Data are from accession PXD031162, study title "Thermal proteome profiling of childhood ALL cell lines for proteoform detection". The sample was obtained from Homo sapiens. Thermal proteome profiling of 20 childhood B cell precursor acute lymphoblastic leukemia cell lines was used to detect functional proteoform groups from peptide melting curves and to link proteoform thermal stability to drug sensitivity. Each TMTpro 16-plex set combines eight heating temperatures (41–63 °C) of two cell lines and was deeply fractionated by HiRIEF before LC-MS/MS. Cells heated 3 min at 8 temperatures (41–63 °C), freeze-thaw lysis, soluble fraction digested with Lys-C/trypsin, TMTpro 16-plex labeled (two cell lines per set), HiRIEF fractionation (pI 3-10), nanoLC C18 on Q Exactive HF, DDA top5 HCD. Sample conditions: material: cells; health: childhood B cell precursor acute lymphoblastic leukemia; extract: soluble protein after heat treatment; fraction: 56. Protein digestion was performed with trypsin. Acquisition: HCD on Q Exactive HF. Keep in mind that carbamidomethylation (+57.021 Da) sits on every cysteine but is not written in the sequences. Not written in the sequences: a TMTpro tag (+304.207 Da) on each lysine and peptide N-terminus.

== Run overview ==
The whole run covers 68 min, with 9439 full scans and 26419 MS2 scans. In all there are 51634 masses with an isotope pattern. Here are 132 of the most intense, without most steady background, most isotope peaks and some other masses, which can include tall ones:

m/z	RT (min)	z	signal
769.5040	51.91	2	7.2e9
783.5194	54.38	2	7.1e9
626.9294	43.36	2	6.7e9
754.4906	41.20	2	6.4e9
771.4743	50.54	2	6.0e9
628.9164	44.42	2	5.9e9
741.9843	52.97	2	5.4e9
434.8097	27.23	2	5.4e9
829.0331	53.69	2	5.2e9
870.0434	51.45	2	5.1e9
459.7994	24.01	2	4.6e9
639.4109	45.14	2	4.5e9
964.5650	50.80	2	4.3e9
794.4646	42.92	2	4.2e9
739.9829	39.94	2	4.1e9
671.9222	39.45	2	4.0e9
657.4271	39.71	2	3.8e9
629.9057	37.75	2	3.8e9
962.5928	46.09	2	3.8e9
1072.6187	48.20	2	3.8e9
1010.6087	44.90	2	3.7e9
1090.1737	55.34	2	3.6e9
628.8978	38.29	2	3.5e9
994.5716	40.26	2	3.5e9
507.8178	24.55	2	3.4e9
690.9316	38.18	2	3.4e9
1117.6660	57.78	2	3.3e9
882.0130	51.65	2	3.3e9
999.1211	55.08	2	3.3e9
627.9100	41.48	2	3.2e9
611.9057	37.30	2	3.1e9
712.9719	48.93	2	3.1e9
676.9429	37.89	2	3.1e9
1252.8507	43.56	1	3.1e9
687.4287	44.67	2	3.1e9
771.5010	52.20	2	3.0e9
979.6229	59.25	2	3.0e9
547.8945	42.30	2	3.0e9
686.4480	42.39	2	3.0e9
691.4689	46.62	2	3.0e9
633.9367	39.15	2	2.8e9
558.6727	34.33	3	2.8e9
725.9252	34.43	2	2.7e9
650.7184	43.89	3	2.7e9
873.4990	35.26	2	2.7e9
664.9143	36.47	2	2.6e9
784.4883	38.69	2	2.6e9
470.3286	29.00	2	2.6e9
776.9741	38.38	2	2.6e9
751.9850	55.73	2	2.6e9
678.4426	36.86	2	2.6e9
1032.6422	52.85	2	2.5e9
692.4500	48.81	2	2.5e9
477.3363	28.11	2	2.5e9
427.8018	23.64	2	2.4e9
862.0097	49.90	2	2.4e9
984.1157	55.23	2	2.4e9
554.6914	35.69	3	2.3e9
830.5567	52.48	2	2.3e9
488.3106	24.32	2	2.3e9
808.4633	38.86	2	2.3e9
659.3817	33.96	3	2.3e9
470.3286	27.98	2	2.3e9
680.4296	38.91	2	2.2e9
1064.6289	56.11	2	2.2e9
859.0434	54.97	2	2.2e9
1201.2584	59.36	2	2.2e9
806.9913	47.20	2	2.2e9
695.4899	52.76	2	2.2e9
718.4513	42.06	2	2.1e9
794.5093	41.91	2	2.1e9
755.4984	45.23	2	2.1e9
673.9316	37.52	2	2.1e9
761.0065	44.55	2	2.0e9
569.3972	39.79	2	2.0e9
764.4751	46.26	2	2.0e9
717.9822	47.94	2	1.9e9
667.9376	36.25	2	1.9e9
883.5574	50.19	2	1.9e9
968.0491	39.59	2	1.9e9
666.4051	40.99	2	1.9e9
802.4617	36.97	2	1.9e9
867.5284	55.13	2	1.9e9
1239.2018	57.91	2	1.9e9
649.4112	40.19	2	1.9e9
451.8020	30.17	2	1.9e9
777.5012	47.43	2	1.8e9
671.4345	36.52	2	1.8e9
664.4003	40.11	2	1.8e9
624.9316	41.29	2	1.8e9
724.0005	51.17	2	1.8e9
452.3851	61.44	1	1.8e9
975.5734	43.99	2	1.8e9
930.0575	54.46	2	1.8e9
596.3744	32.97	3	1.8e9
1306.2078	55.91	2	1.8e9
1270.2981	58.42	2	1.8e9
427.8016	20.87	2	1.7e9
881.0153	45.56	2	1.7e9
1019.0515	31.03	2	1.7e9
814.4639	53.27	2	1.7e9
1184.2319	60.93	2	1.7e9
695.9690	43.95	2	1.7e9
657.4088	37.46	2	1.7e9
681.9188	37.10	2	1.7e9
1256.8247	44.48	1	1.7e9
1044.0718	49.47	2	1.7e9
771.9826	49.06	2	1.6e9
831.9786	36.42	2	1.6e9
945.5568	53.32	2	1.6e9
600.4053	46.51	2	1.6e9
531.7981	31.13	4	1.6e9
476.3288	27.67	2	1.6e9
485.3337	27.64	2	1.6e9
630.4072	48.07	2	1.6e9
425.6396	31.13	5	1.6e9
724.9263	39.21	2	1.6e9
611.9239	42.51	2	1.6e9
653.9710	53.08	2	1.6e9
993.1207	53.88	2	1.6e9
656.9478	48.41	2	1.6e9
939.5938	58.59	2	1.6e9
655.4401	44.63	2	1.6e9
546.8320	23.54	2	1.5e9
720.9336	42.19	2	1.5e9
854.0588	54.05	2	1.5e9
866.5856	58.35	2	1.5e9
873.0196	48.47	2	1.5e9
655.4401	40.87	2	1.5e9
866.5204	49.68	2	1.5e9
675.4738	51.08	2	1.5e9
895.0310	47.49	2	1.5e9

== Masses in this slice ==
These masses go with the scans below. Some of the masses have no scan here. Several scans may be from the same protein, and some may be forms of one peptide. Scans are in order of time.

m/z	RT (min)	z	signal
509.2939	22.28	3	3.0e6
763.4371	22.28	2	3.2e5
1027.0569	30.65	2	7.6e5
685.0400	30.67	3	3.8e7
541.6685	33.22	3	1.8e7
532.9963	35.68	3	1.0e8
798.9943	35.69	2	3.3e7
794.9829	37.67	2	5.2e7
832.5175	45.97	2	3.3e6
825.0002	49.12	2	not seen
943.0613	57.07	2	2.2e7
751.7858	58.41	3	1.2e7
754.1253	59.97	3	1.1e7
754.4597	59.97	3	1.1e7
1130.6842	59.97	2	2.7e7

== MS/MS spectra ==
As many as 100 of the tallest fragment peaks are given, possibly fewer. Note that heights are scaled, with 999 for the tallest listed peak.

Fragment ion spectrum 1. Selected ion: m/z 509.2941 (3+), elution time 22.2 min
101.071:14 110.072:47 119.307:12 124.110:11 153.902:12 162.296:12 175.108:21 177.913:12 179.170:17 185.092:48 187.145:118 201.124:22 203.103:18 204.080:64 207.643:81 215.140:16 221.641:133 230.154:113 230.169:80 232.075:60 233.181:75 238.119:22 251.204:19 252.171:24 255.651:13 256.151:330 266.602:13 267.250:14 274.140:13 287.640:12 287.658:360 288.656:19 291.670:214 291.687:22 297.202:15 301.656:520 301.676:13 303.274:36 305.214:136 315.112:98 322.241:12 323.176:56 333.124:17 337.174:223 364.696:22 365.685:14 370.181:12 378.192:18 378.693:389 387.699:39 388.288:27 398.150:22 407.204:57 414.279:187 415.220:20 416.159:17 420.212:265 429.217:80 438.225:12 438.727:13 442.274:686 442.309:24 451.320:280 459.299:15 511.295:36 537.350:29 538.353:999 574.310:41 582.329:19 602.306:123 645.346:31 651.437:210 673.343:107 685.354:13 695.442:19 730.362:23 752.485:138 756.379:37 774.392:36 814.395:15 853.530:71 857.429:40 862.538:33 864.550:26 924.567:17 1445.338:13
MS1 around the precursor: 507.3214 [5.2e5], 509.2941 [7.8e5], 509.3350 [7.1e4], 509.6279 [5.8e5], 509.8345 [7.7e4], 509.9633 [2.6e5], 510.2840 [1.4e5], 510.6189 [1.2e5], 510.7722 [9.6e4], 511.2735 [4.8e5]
Matched peaks:
  110.07 Imm-H
  175.11 internal-TT-CO
  185.09 internal-TT-H2O
  187.15 internal-TI-CO
  201.12 internal-IS
  203.10 internal-TT
  204.08 internal-CA-CO
  215.14 internal-TI
  221.64 b_1^2
  232.08 internal-CA
  274.14 internal-ATT
  301.66 b_2^2
  305.21 tag ion
  315.11 internal-CAT-H2O
  333.12 internal-CAT
  337.17 b_3^2
  378.69 b_4-H2O^2
  387.70 b_4^2
  414.28 a_1
  429.22 b_5-H2O^2
  438.23 b_5^2
  438.73 b_5^2 iso1
  442.27 b_1
  451.32 y_1
  538.35 y_2
  574.31 a_2
  602.31 b_2
  645.35 a_3
  651.44 y_3
  673.34 b_3
  752.49 y_4
  756.38 b_4-H2O
  774.39 b_4
  853.53 y_5
  857.43 b_5-H2O
  924.57 y_6
Match: HCATTISK
Estimated confidence: 99%
Source protein: Nck-associated protein 1-like (NCKAP1L, P55160)

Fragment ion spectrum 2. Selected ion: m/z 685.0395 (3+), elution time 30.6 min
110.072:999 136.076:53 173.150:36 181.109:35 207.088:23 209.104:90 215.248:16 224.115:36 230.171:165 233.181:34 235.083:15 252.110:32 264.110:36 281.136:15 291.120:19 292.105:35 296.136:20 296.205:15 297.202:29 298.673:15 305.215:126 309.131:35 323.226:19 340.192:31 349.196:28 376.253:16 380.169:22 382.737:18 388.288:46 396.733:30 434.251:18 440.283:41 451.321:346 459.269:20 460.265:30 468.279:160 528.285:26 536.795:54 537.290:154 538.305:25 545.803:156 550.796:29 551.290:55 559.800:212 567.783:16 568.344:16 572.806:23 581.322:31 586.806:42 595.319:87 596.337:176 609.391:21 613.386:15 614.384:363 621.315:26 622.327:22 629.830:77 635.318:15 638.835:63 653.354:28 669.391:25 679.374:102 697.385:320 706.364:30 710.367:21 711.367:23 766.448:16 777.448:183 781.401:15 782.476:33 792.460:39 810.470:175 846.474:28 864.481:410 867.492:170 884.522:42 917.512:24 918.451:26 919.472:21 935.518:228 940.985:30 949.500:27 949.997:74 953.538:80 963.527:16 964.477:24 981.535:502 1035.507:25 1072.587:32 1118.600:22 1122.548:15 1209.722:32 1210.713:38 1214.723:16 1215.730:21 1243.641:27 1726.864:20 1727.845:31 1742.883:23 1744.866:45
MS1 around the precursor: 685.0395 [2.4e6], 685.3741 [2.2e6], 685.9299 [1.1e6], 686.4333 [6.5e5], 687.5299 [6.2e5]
Matched peaks:
  110.07 Imm-H
  136.08 Imm-Y
  181.11 internal-HA-CO
  209.10 internal-HA
  224.12 internal-NH-CO
  252.11 internal-NH
  296.14 internal-HAS
  305.22 tag ion
  309.13 internal-GNH
  380.17 internal-GNHA
  440.28 a_1
  451.32 y_1
  468.28 b_1
  536.80 y_6^2
  550.80 b_7-H2O^2
  551.29 b_7-NH3^2
  559.80 b_7^2
  568.34 a_2
  586.81 b_8-NH3^2
  595.32 b_8^2
  596.34 b_2
  614.38 y_2
  622.33 y_8^2
  629.83 b_9-H2O^2
  638.84 b_9^2
  669.39 a_3
  697.39 b_3
  711.37 b_10-H2O^2
  777.45 y_3
  782.48 a_4
  792.46 b_4-H2O
  810.47 b_4
  846.47 y_4-H2O
  864.48 y_4
  867.49 b_5
  917.51 y_5-H2O
  935.52 y_5
  953.54 a_6
  963.53 b_6-H2O
  981.54 b_6
  1118.60 b_7
  1243.64 y_8
Match: YQTIGNHASYYK
Estimated confidence: 99%
Source protein: 26S proteasome non-ATPase regulatory subunit 13 (PSMD13, Q9UNM6)

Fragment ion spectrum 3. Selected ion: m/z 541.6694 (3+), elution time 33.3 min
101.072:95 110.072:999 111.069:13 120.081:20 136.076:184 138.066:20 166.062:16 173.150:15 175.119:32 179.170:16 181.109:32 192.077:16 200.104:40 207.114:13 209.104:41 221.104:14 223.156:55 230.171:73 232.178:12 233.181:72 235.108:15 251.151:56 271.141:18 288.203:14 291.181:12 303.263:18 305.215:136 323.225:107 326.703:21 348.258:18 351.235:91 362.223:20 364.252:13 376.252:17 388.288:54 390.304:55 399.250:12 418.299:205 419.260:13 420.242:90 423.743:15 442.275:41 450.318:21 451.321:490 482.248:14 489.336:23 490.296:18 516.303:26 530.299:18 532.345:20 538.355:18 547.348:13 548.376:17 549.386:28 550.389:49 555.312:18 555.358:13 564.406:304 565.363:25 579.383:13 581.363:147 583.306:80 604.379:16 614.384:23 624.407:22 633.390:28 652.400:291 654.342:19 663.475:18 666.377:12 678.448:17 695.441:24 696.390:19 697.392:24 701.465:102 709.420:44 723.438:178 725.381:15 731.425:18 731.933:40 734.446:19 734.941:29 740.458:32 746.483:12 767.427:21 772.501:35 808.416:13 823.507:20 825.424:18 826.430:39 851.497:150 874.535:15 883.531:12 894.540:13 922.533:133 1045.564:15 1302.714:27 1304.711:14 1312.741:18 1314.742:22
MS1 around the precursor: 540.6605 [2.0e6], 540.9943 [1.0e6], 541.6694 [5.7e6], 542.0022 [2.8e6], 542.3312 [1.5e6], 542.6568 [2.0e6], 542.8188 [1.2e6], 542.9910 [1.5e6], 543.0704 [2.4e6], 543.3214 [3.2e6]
Matched peaks:
  101.07 Imm-Q
  110.07 Imm-H
  136.08 Imm-Y
  181.11 internal-AH-CO
  200.10 internal-AQ
  207.11 internal-YA-CO
  209.10 internal-AH
  223.16 internal-HL-CO
  235.11 internal-YA
  251.15 internal-HL
  271.14 internal-AAQ
  305.22 tag ion
  351.24 y_3^2
  390.30 a_1
  418.30 b_1
  442.28 y_5-NH3^2
  451.32 y_1
  530.30 b_7^2
  564.41 y_2
  581.36 b_2
  624.41 a_3
  652.40 b_3
  695.44 a_4
  701.47 y_3
  723.44 b_4
  772.50 y_4
  823.51 a_5
  851.50 b_5
  883.53 y_5-NH3
  894.54 a_6
  922.53 b_6
Match: LYAAQAHLK
Estimated confidence: 99%
Source protein: Nuclear autoantigenic sperm protein (NASP, P49321)

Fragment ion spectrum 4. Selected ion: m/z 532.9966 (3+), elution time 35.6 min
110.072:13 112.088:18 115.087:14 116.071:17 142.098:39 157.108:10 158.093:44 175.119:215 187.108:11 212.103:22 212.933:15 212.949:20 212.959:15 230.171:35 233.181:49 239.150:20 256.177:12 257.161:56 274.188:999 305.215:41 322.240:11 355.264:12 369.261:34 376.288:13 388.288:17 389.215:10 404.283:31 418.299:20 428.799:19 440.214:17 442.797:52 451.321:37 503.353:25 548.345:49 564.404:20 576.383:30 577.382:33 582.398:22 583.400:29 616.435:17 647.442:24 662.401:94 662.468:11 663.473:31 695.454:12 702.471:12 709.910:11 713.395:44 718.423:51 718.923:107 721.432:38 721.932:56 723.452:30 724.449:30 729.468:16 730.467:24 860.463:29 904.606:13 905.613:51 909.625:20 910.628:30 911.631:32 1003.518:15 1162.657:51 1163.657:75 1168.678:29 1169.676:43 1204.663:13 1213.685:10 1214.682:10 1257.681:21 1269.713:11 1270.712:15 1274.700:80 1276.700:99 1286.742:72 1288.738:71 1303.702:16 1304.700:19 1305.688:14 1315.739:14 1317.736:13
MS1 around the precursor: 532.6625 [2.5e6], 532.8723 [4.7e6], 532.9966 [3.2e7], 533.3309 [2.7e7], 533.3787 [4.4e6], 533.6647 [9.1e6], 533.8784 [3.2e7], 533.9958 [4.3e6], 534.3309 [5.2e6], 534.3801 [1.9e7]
Matched peaks:
  112.09 Imm-R-NH3
  157.11 y_1-H2O
  158.09 y_1-NH3
  175.12 y_1
  212.10 internal-PN
  256.18 y_2-H2O
  257.16 y_2-NH3
  274.19 y_2
  305.22 tag ion
  369.26 b_1^2
  389.22 y_3
  440.21 internal-PNID
  442.80 b_2^2
  548.35 b_4^2
  662.40 b_6^2
  713.40 y_6
  860.46 y_7
Match: KFPNIDVR
Estimated confidence: 98%
Source protein: Nck-associated protein 1-like (NCKAP1L, P55160)

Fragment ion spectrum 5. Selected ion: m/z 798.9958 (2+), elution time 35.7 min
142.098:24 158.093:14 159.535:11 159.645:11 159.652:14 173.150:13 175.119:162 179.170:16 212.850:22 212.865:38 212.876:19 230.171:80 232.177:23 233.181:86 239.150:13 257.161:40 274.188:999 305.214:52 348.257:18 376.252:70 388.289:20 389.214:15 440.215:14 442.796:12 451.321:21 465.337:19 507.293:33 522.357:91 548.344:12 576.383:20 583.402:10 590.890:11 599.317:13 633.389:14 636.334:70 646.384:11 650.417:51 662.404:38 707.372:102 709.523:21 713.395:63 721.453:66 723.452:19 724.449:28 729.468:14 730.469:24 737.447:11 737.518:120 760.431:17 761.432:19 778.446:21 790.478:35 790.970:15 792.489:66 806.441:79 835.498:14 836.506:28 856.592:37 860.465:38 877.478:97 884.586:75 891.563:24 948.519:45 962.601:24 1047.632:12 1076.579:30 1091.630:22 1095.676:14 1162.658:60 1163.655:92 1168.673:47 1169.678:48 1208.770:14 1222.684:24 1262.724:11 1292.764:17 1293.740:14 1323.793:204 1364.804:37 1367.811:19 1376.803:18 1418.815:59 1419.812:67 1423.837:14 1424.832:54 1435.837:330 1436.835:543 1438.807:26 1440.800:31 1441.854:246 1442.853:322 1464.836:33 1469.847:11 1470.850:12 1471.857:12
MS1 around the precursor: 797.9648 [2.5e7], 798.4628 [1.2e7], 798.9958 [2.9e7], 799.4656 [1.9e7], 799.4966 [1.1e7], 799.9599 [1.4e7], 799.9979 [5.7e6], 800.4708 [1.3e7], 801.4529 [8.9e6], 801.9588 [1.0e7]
The same neutral mass as scan 4, in a different charge state and at about the same time. Recurring here: scan 4's b_4^2, b_6^2, y_1, y_2, y_3, y_6 and y_7.
Matched peaks:
  158.09 y_1-NH3
  175.12 y_1
  257.16 y_2-NH3
  274.19 y_2
  305.21 tag ion
  389.21 y_3
  440.22 internal-PNID
  548.34 b_4^2
  599.32 y_5-NH3
  662.40 b_6^2
  709.52 a_1
  713.40 y_6
  737.52 b_1
  790.48 precursor-NH3^2
  856.59 a_2
  860.47 y_7
  884.59 b_2
  1095.68 b_4
  1208.77 b_5
  1323.79 b_6
Match: KFPNIDVR
Estimated confidence: 90%
Source protein: Nck-associated protein 1-like (NCKAP1L, P55160)

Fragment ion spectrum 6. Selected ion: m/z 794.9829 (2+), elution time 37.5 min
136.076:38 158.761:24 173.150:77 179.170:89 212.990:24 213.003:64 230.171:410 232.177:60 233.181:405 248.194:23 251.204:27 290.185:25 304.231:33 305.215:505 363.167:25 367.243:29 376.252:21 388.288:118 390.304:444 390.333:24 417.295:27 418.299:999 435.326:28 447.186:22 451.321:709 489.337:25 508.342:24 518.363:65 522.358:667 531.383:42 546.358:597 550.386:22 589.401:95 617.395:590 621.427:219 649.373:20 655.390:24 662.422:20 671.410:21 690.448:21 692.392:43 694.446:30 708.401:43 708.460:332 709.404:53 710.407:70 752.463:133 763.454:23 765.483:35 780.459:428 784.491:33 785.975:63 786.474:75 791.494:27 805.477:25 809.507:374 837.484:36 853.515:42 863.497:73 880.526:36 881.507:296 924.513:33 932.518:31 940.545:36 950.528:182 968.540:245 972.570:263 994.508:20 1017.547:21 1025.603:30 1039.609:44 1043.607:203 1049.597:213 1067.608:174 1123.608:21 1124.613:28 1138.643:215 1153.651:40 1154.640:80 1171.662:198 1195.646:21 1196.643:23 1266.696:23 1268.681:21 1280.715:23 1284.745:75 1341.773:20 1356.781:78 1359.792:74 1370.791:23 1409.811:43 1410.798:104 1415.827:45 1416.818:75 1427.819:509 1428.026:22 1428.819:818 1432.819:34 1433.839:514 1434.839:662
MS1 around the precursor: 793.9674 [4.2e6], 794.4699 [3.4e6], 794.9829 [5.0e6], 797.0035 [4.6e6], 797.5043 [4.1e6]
Matched peaks:
  136.08 Imm-Y
  305.22 tag ion
  363.17 internal-QAY
  390.30 a_1
  418.30 b_1
  451.32 y_1
  518.36 a_2
  522.36 y_2
  546.36 b_2
  589.40 a_3
  617.40 b_3
  621.43 y_3
  690.45 y_4-H2O
  708.46 y_4
  752.46 a_4
  780.46 b_4
  785.98 precursor-H2O^2
  786.47 precursor-NH3^2
  791.49 y_5-H2O
  809.51 y_5
  853.52 a_5
  863.50 b_5-H2O
  881.51 b_5
  940.55 a_6
  950.53 b_6-H2O
  968.54 b_6
  972.57 y_6
  1025.60 y_7-H2O
  1039.61 a_7
  1043.61 y_7
  1049.60 b_7-H2O
  1067.61 b_7
  1138.64 b_8
  1153.65 y_8-H2O
  1154.64 y_8-NH3
  1171.66 y_8
Match: LQAYTSVAK
Estimated confidence: 99%
Source protein: Nck-associated protein 1-like (NCKAP1L, P55160)

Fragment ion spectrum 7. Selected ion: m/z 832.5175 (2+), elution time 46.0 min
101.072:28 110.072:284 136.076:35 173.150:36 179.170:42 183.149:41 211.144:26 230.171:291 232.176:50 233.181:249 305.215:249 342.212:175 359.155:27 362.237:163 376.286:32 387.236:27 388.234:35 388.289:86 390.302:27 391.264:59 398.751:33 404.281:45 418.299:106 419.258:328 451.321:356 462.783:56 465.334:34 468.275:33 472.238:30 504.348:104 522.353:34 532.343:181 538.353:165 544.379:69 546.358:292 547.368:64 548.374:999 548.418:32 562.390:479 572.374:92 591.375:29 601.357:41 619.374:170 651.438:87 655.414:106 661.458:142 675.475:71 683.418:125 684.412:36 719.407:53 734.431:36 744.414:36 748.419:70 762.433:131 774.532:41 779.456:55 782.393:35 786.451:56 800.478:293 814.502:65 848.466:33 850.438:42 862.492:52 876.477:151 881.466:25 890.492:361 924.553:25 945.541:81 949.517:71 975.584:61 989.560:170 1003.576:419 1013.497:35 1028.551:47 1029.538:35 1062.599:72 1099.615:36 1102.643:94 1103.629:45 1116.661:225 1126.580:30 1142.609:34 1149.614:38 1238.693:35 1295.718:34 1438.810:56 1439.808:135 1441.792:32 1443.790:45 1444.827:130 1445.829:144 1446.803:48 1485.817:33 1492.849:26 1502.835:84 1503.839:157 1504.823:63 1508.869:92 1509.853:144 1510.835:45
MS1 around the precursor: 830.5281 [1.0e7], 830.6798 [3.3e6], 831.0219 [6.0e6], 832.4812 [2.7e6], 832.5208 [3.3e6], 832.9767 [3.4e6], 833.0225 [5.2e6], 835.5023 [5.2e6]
Matched peaks:
  101.07 Imm-Q
  305.22 tag ion
  359.16 internal-SE(me)Q
  391.26 a_1
  419.26 b_1
  451.32 y_1
  472.24 internal-LSE(me)Q
  504.35 a_2
  532.34 b_2
  548.37 y_2
  591.38 a_3
  619.37 b_3
  661.46 y_3
  762.43 b_4
  862.49 a_5
  890.49 b_5
  975.58 a_6
  1003.58 b_6
  1116.66 b_7
Match: NLSE(me)QLLPK
Estimated confidence: 90%
Source protein: Nck-associated protein 1-like (NCKAP1L, P55160)

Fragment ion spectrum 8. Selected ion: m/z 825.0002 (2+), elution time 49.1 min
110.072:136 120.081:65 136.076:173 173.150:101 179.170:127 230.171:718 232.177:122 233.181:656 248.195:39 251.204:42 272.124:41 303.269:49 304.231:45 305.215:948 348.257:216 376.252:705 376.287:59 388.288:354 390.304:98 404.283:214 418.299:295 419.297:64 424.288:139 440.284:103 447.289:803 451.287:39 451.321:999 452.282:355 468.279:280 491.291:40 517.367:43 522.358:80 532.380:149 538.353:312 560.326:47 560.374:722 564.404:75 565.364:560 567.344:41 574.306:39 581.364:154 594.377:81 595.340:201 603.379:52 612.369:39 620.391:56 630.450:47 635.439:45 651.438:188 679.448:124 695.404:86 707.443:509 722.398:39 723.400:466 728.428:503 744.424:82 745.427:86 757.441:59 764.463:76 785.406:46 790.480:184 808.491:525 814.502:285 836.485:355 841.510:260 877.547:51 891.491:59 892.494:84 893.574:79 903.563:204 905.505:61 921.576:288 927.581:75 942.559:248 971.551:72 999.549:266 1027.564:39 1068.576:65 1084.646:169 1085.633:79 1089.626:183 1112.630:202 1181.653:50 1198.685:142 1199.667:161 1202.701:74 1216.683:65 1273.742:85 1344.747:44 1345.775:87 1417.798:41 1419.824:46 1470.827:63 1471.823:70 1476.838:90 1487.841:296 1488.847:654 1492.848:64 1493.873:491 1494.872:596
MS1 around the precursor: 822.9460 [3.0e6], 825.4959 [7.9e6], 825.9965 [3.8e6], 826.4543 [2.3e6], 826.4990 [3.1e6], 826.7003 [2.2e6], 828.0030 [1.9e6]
Matched peaks:
  120.08 Imm-F
  136.08 Imm-Y
  305.22 tag ion
  348.26 a_1
  376.25 b_1
  419.30 a_2
  447.29 b_2
  451.32 y_1
  532.38 a_3
  560.37 b_3
  565.36 y_2
  679.45 a_4
  707.44 b_4
  728.43 y_3
  790.48 b_5-H2O
  808.49 b_5
  841.51 y_4
  893.57 a_6
  903.56 b_6-H2O
  921.58 b_6
  942.56 y_5
  1084.65 b_7
  1089.63 y_6
  1181.65 b_8-NH3
  1198.69 b_8
  1273.74 y_8
Match: AALFTLYNK
Estimated confidence: 99%
Source protein: Nck-associated protein 1-like (NCKAP1L, P55160)

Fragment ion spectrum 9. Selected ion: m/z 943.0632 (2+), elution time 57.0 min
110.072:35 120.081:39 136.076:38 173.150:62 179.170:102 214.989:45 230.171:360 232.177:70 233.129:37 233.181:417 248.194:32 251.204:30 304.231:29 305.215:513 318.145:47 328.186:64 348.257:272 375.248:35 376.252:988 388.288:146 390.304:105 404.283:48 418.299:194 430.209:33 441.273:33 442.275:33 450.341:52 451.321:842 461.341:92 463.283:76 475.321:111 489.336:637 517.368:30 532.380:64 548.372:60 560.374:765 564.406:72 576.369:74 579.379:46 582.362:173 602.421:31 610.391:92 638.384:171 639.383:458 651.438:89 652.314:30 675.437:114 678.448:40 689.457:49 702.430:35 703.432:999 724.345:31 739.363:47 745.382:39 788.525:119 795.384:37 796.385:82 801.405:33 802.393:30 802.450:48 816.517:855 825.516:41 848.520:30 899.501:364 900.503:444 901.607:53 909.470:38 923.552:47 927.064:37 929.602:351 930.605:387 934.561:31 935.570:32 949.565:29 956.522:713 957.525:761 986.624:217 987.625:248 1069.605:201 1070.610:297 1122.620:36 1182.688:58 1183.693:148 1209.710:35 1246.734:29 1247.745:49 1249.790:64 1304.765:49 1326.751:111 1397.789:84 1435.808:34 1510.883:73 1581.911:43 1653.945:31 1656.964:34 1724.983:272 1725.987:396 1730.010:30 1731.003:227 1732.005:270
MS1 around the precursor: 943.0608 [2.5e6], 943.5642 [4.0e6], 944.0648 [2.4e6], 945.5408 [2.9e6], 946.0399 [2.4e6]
Matched peaks:
  136.08 Imm-Y
  305.22 tag ion
  318.15 internal-GPY
  328.19 internal-LAE(me)
  348.26 a_1
  376.25 b_1
  441.27 internal-LAE(me)L
  451.32 y_1
  461.34 a_2
  489.34 b_2
  532.38 a_3
  560.37 b_3
  582.36 y_2
  639.38 y_3
  675.44 a_4
  703.43 b_4
  788.53 a_5
  802.45 y_4
  816.52 b_5
  899.50 y_5
  901.61 a_6
  929.60 b_6
  930.61 b_6 iso1
  956.52 y_6
  957.53 y_6 iso1
  986.62 b_7
  987.63 b_7 iso1
  1069.61 y_7
  1182.69 y_8
  1246.73 b_9
Match: ALAE(me)LLGPYGMK
Estimated confidence: 90%
Source protein: Nck-associated protein 1-like (NCKAP1L, P55160)

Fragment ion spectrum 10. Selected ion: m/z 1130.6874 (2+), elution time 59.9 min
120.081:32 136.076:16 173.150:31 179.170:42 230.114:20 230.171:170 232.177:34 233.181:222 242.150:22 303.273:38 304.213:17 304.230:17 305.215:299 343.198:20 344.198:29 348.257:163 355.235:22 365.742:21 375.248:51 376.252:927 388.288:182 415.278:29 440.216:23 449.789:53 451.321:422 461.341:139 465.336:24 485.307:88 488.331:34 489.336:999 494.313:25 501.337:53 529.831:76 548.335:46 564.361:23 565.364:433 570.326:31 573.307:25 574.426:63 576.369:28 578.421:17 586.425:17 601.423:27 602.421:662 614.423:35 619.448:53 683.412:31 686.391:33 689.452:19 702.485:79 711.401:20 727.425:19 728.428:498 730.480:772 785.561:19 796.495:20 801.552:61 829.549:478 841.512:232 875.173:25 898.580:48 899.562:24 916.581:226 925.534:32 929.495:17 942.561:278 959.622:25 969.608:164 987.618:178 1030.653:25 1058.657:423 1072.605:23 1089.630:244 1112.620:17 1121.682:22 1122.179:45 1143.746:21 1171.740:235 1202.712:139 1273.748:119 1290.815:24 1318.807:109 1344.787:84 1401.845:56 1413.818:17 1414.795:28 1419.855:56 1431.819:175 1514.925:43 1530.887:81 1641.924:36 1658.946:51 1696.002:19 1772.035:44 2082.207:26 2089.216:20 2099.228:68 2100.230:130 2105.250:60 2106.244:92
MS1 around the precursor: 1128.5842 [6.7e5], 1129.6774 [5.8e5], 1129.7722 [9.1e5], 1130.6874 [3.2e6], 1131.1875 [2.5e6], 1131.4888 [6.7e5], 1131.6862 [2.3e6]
Against scan 8, this peptide measures about 611.37 Da heavier. The peaks in common include scan 8's b_1, y_1, y_2, y_3, y_4, y_5, y_6 and y_8. Moved by the same mass: scan 8's b_2 to 1058.66 (b_8 here), b_3 to 1171.74 (b_9 here), b_4 to 1318.81 (b_10 here), b_5 to 1419.86 (b_11 here), b_7 to 1696.00 (b_13 here).
Matched peaks:
  120.08 Imm-F
  136.08 Imm-Y
  230.11 internal-SAA
  242.15 internal-IQ
  305.22 tag ion
  343.20 internal-SAAL
  348.26 a_1
  355.24 internal-IIQ
  376.25 b_1
  451.32 y_1
  461.34 a_2
  489.34 b_2
  548.34 y_2-NH3
  565.36 y_2
  574.43 a_3
  602.42 b_3
  702.49 a_4
  711.40 y_3-NH3
  728.43 y_3
  730.48 b_4
  801.55 a_5
  829.55 b_5
  841.51 y_4
  899.56 b_6-NH3
  916.58 b_6
  925.53 y_5-NH3
  942.56 y_5
  959.62 a_7
  969.61 b_7-H2O
  987.62 b_7
  1030.65 a_8
  1058.66 b_8
  1072.61 y_6-NH3
  1089.63 y_6
  1121.68 precursor-H2O^2
  1122.18 precursor-NH3^2
  1143.75 a_9
  1171.74 b_9
  1202.71 y_7
  1273.75 y_8
  1290.82 a_10
  1318.81 b_10
  1344.79 y_9
  1401.85 b_11-H2O
  1413.82 y_10-H2O
  1414.80 y_10-NH3
  1419.86 b_11
  1431.82 y_10
  1514.93 b_12-H2O
  1530.89 y_11
  1641.92 y_12-NH3
  1658.95 y_12
  1696.00 b_13
  1772.04 y_13
Match: AIIQVSAALFTLYNK
Estimated confidence: 99%
Source protein: Nck-associated protein 1-like (NCKAP1L, P55160)

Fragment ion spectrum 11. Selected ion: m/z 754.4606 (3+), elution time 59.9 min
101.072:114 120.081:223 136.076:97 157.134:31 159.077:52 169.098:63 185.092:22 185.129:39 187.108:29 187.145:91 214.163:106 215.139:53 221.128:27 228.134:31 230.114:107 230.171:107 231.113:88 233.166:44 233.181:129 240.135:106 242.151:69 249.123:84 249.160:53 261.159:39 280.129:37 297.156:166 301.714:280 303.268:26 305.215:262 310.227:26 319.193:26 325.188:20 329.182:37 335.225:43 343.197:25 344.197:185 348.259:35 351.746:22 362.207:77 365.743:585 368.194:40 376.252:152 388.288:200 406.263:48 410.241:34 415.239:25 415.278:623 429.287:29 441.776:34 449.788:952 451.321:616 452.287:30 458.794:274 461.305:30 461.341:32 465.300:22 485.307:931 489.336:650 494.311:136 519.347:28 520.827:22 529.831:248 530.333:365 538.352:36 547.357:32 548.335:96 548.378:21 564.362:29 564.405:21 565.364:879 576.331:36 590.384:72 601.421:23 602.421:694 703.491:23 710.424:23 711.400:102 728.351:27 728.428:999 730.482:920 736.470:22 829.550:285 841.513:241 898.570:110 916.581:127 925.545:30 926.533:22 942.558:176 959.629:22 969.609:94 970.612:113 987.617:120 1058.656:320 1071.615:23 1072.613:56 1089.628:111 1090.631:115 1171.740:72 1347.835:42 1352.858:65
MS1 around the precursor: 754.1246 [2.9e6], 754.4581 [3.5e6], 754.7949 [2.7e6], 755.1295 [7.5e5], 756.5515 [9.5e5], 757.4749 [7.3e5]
Matched peaks:
  101.07 Imm-Q
  120.08 Imm-F
  136.08 Imm-Y
  157.13 internal-AL-CO
  159.08 internal-SA
  169.10 internal-VS-H2O
  185.13 internal-AL
  187.11 internal-VS
  187.15 internal-TL-CO
  215.14 internal-TL
  221.13 internal-FT-CO
  228.13 internal-QV
  230.11 internal-SAA
  231.11 internal-FT-H2O
  233.17 internal-LF-CO
  242.15 internal-IQ
  249.12 internal-FT
  261.16 internal-LF
  305.22 tag ion
  329.18 internal-VSAA
  343.20 internal-SAAL
  344.20 internal-LFT-H2O
  348.26 a_1
  362.21 internal-LFT
  376.25 b_1
  451.32 y_1
  461.34 a_2
  489.34 b_2
  547.36 y_2-H2O
  548.34 y_2-NH3
  565.36 y_2
  602.42 b_3
  711.40 y_3-NH3
  728.43 y_3
  730.48 b_4
  829.55 b_5
  841.51 y_4
  898.57 b_6-H2O
  916.58 b_6
  942.56 y_5
  959.63 a_7
  969.61 b_7-H2O
  970.61 b_7-H2O iso1
  987.62 b_7
  1058.66 b_8
  1071.62 y_6-H2O
  1072.61 y_6-H2O iso1
  1089.63 y_6
  1090.63 y_6 iso1
  1171.74 b_9
Match: AIIQVSAALFTLYNK picked at isotope +1
Estimated confidence: 99%
Source protein: Nck-associated protein 1-like (NCKAP1L, P55160)

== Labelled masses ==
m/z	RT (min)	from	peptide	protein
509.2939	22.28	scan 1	HCATTISK	NCKAP1L
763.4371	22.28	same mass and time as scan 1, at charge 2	HCATTISK	NCKAP1L
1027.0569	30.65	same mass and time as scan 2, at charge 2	YQTIGNHASYYK	PSMD13
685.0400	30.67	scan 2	YQTIGNHASYYK	PSMD13
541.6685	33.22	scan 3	LYAAQAHLK	NASP
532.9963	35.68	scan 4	KFPNIDVR	NCKAP1L
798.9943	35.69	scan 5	KFPNIDVR	NCKAP1L
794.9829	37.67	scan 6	LQAYTSVAK	NCKAP1L
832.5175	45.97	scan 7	NLSE(me)QLLPK	NCKAP1L
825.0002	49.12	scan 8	AALFTLYNK	NCKAP1L
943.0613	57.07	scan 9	ALAE(me)LLGPYGMK	NCKAP1L
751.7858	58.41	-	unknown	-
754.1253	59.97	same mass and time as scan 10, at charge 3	AIIQVSAALFTLYNK	NCKAP1L
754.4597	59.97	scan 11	AIIQVSAALFTLYNK picked at isotope +1	NCKAP1L
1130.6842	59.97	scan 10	AIIQVSAALFTLYNK	NCKAP1L

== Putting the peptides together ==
- Scans 1, 4, 5, 6, 7, 8, 9, 10 and 11: 7 peptides of Nck-associated protein 1-like (NCKAP1L, P55160). These scans cover residues 61-68, 492-500, 622-638, 839-850 and 1036-1050 of its 1127 residues.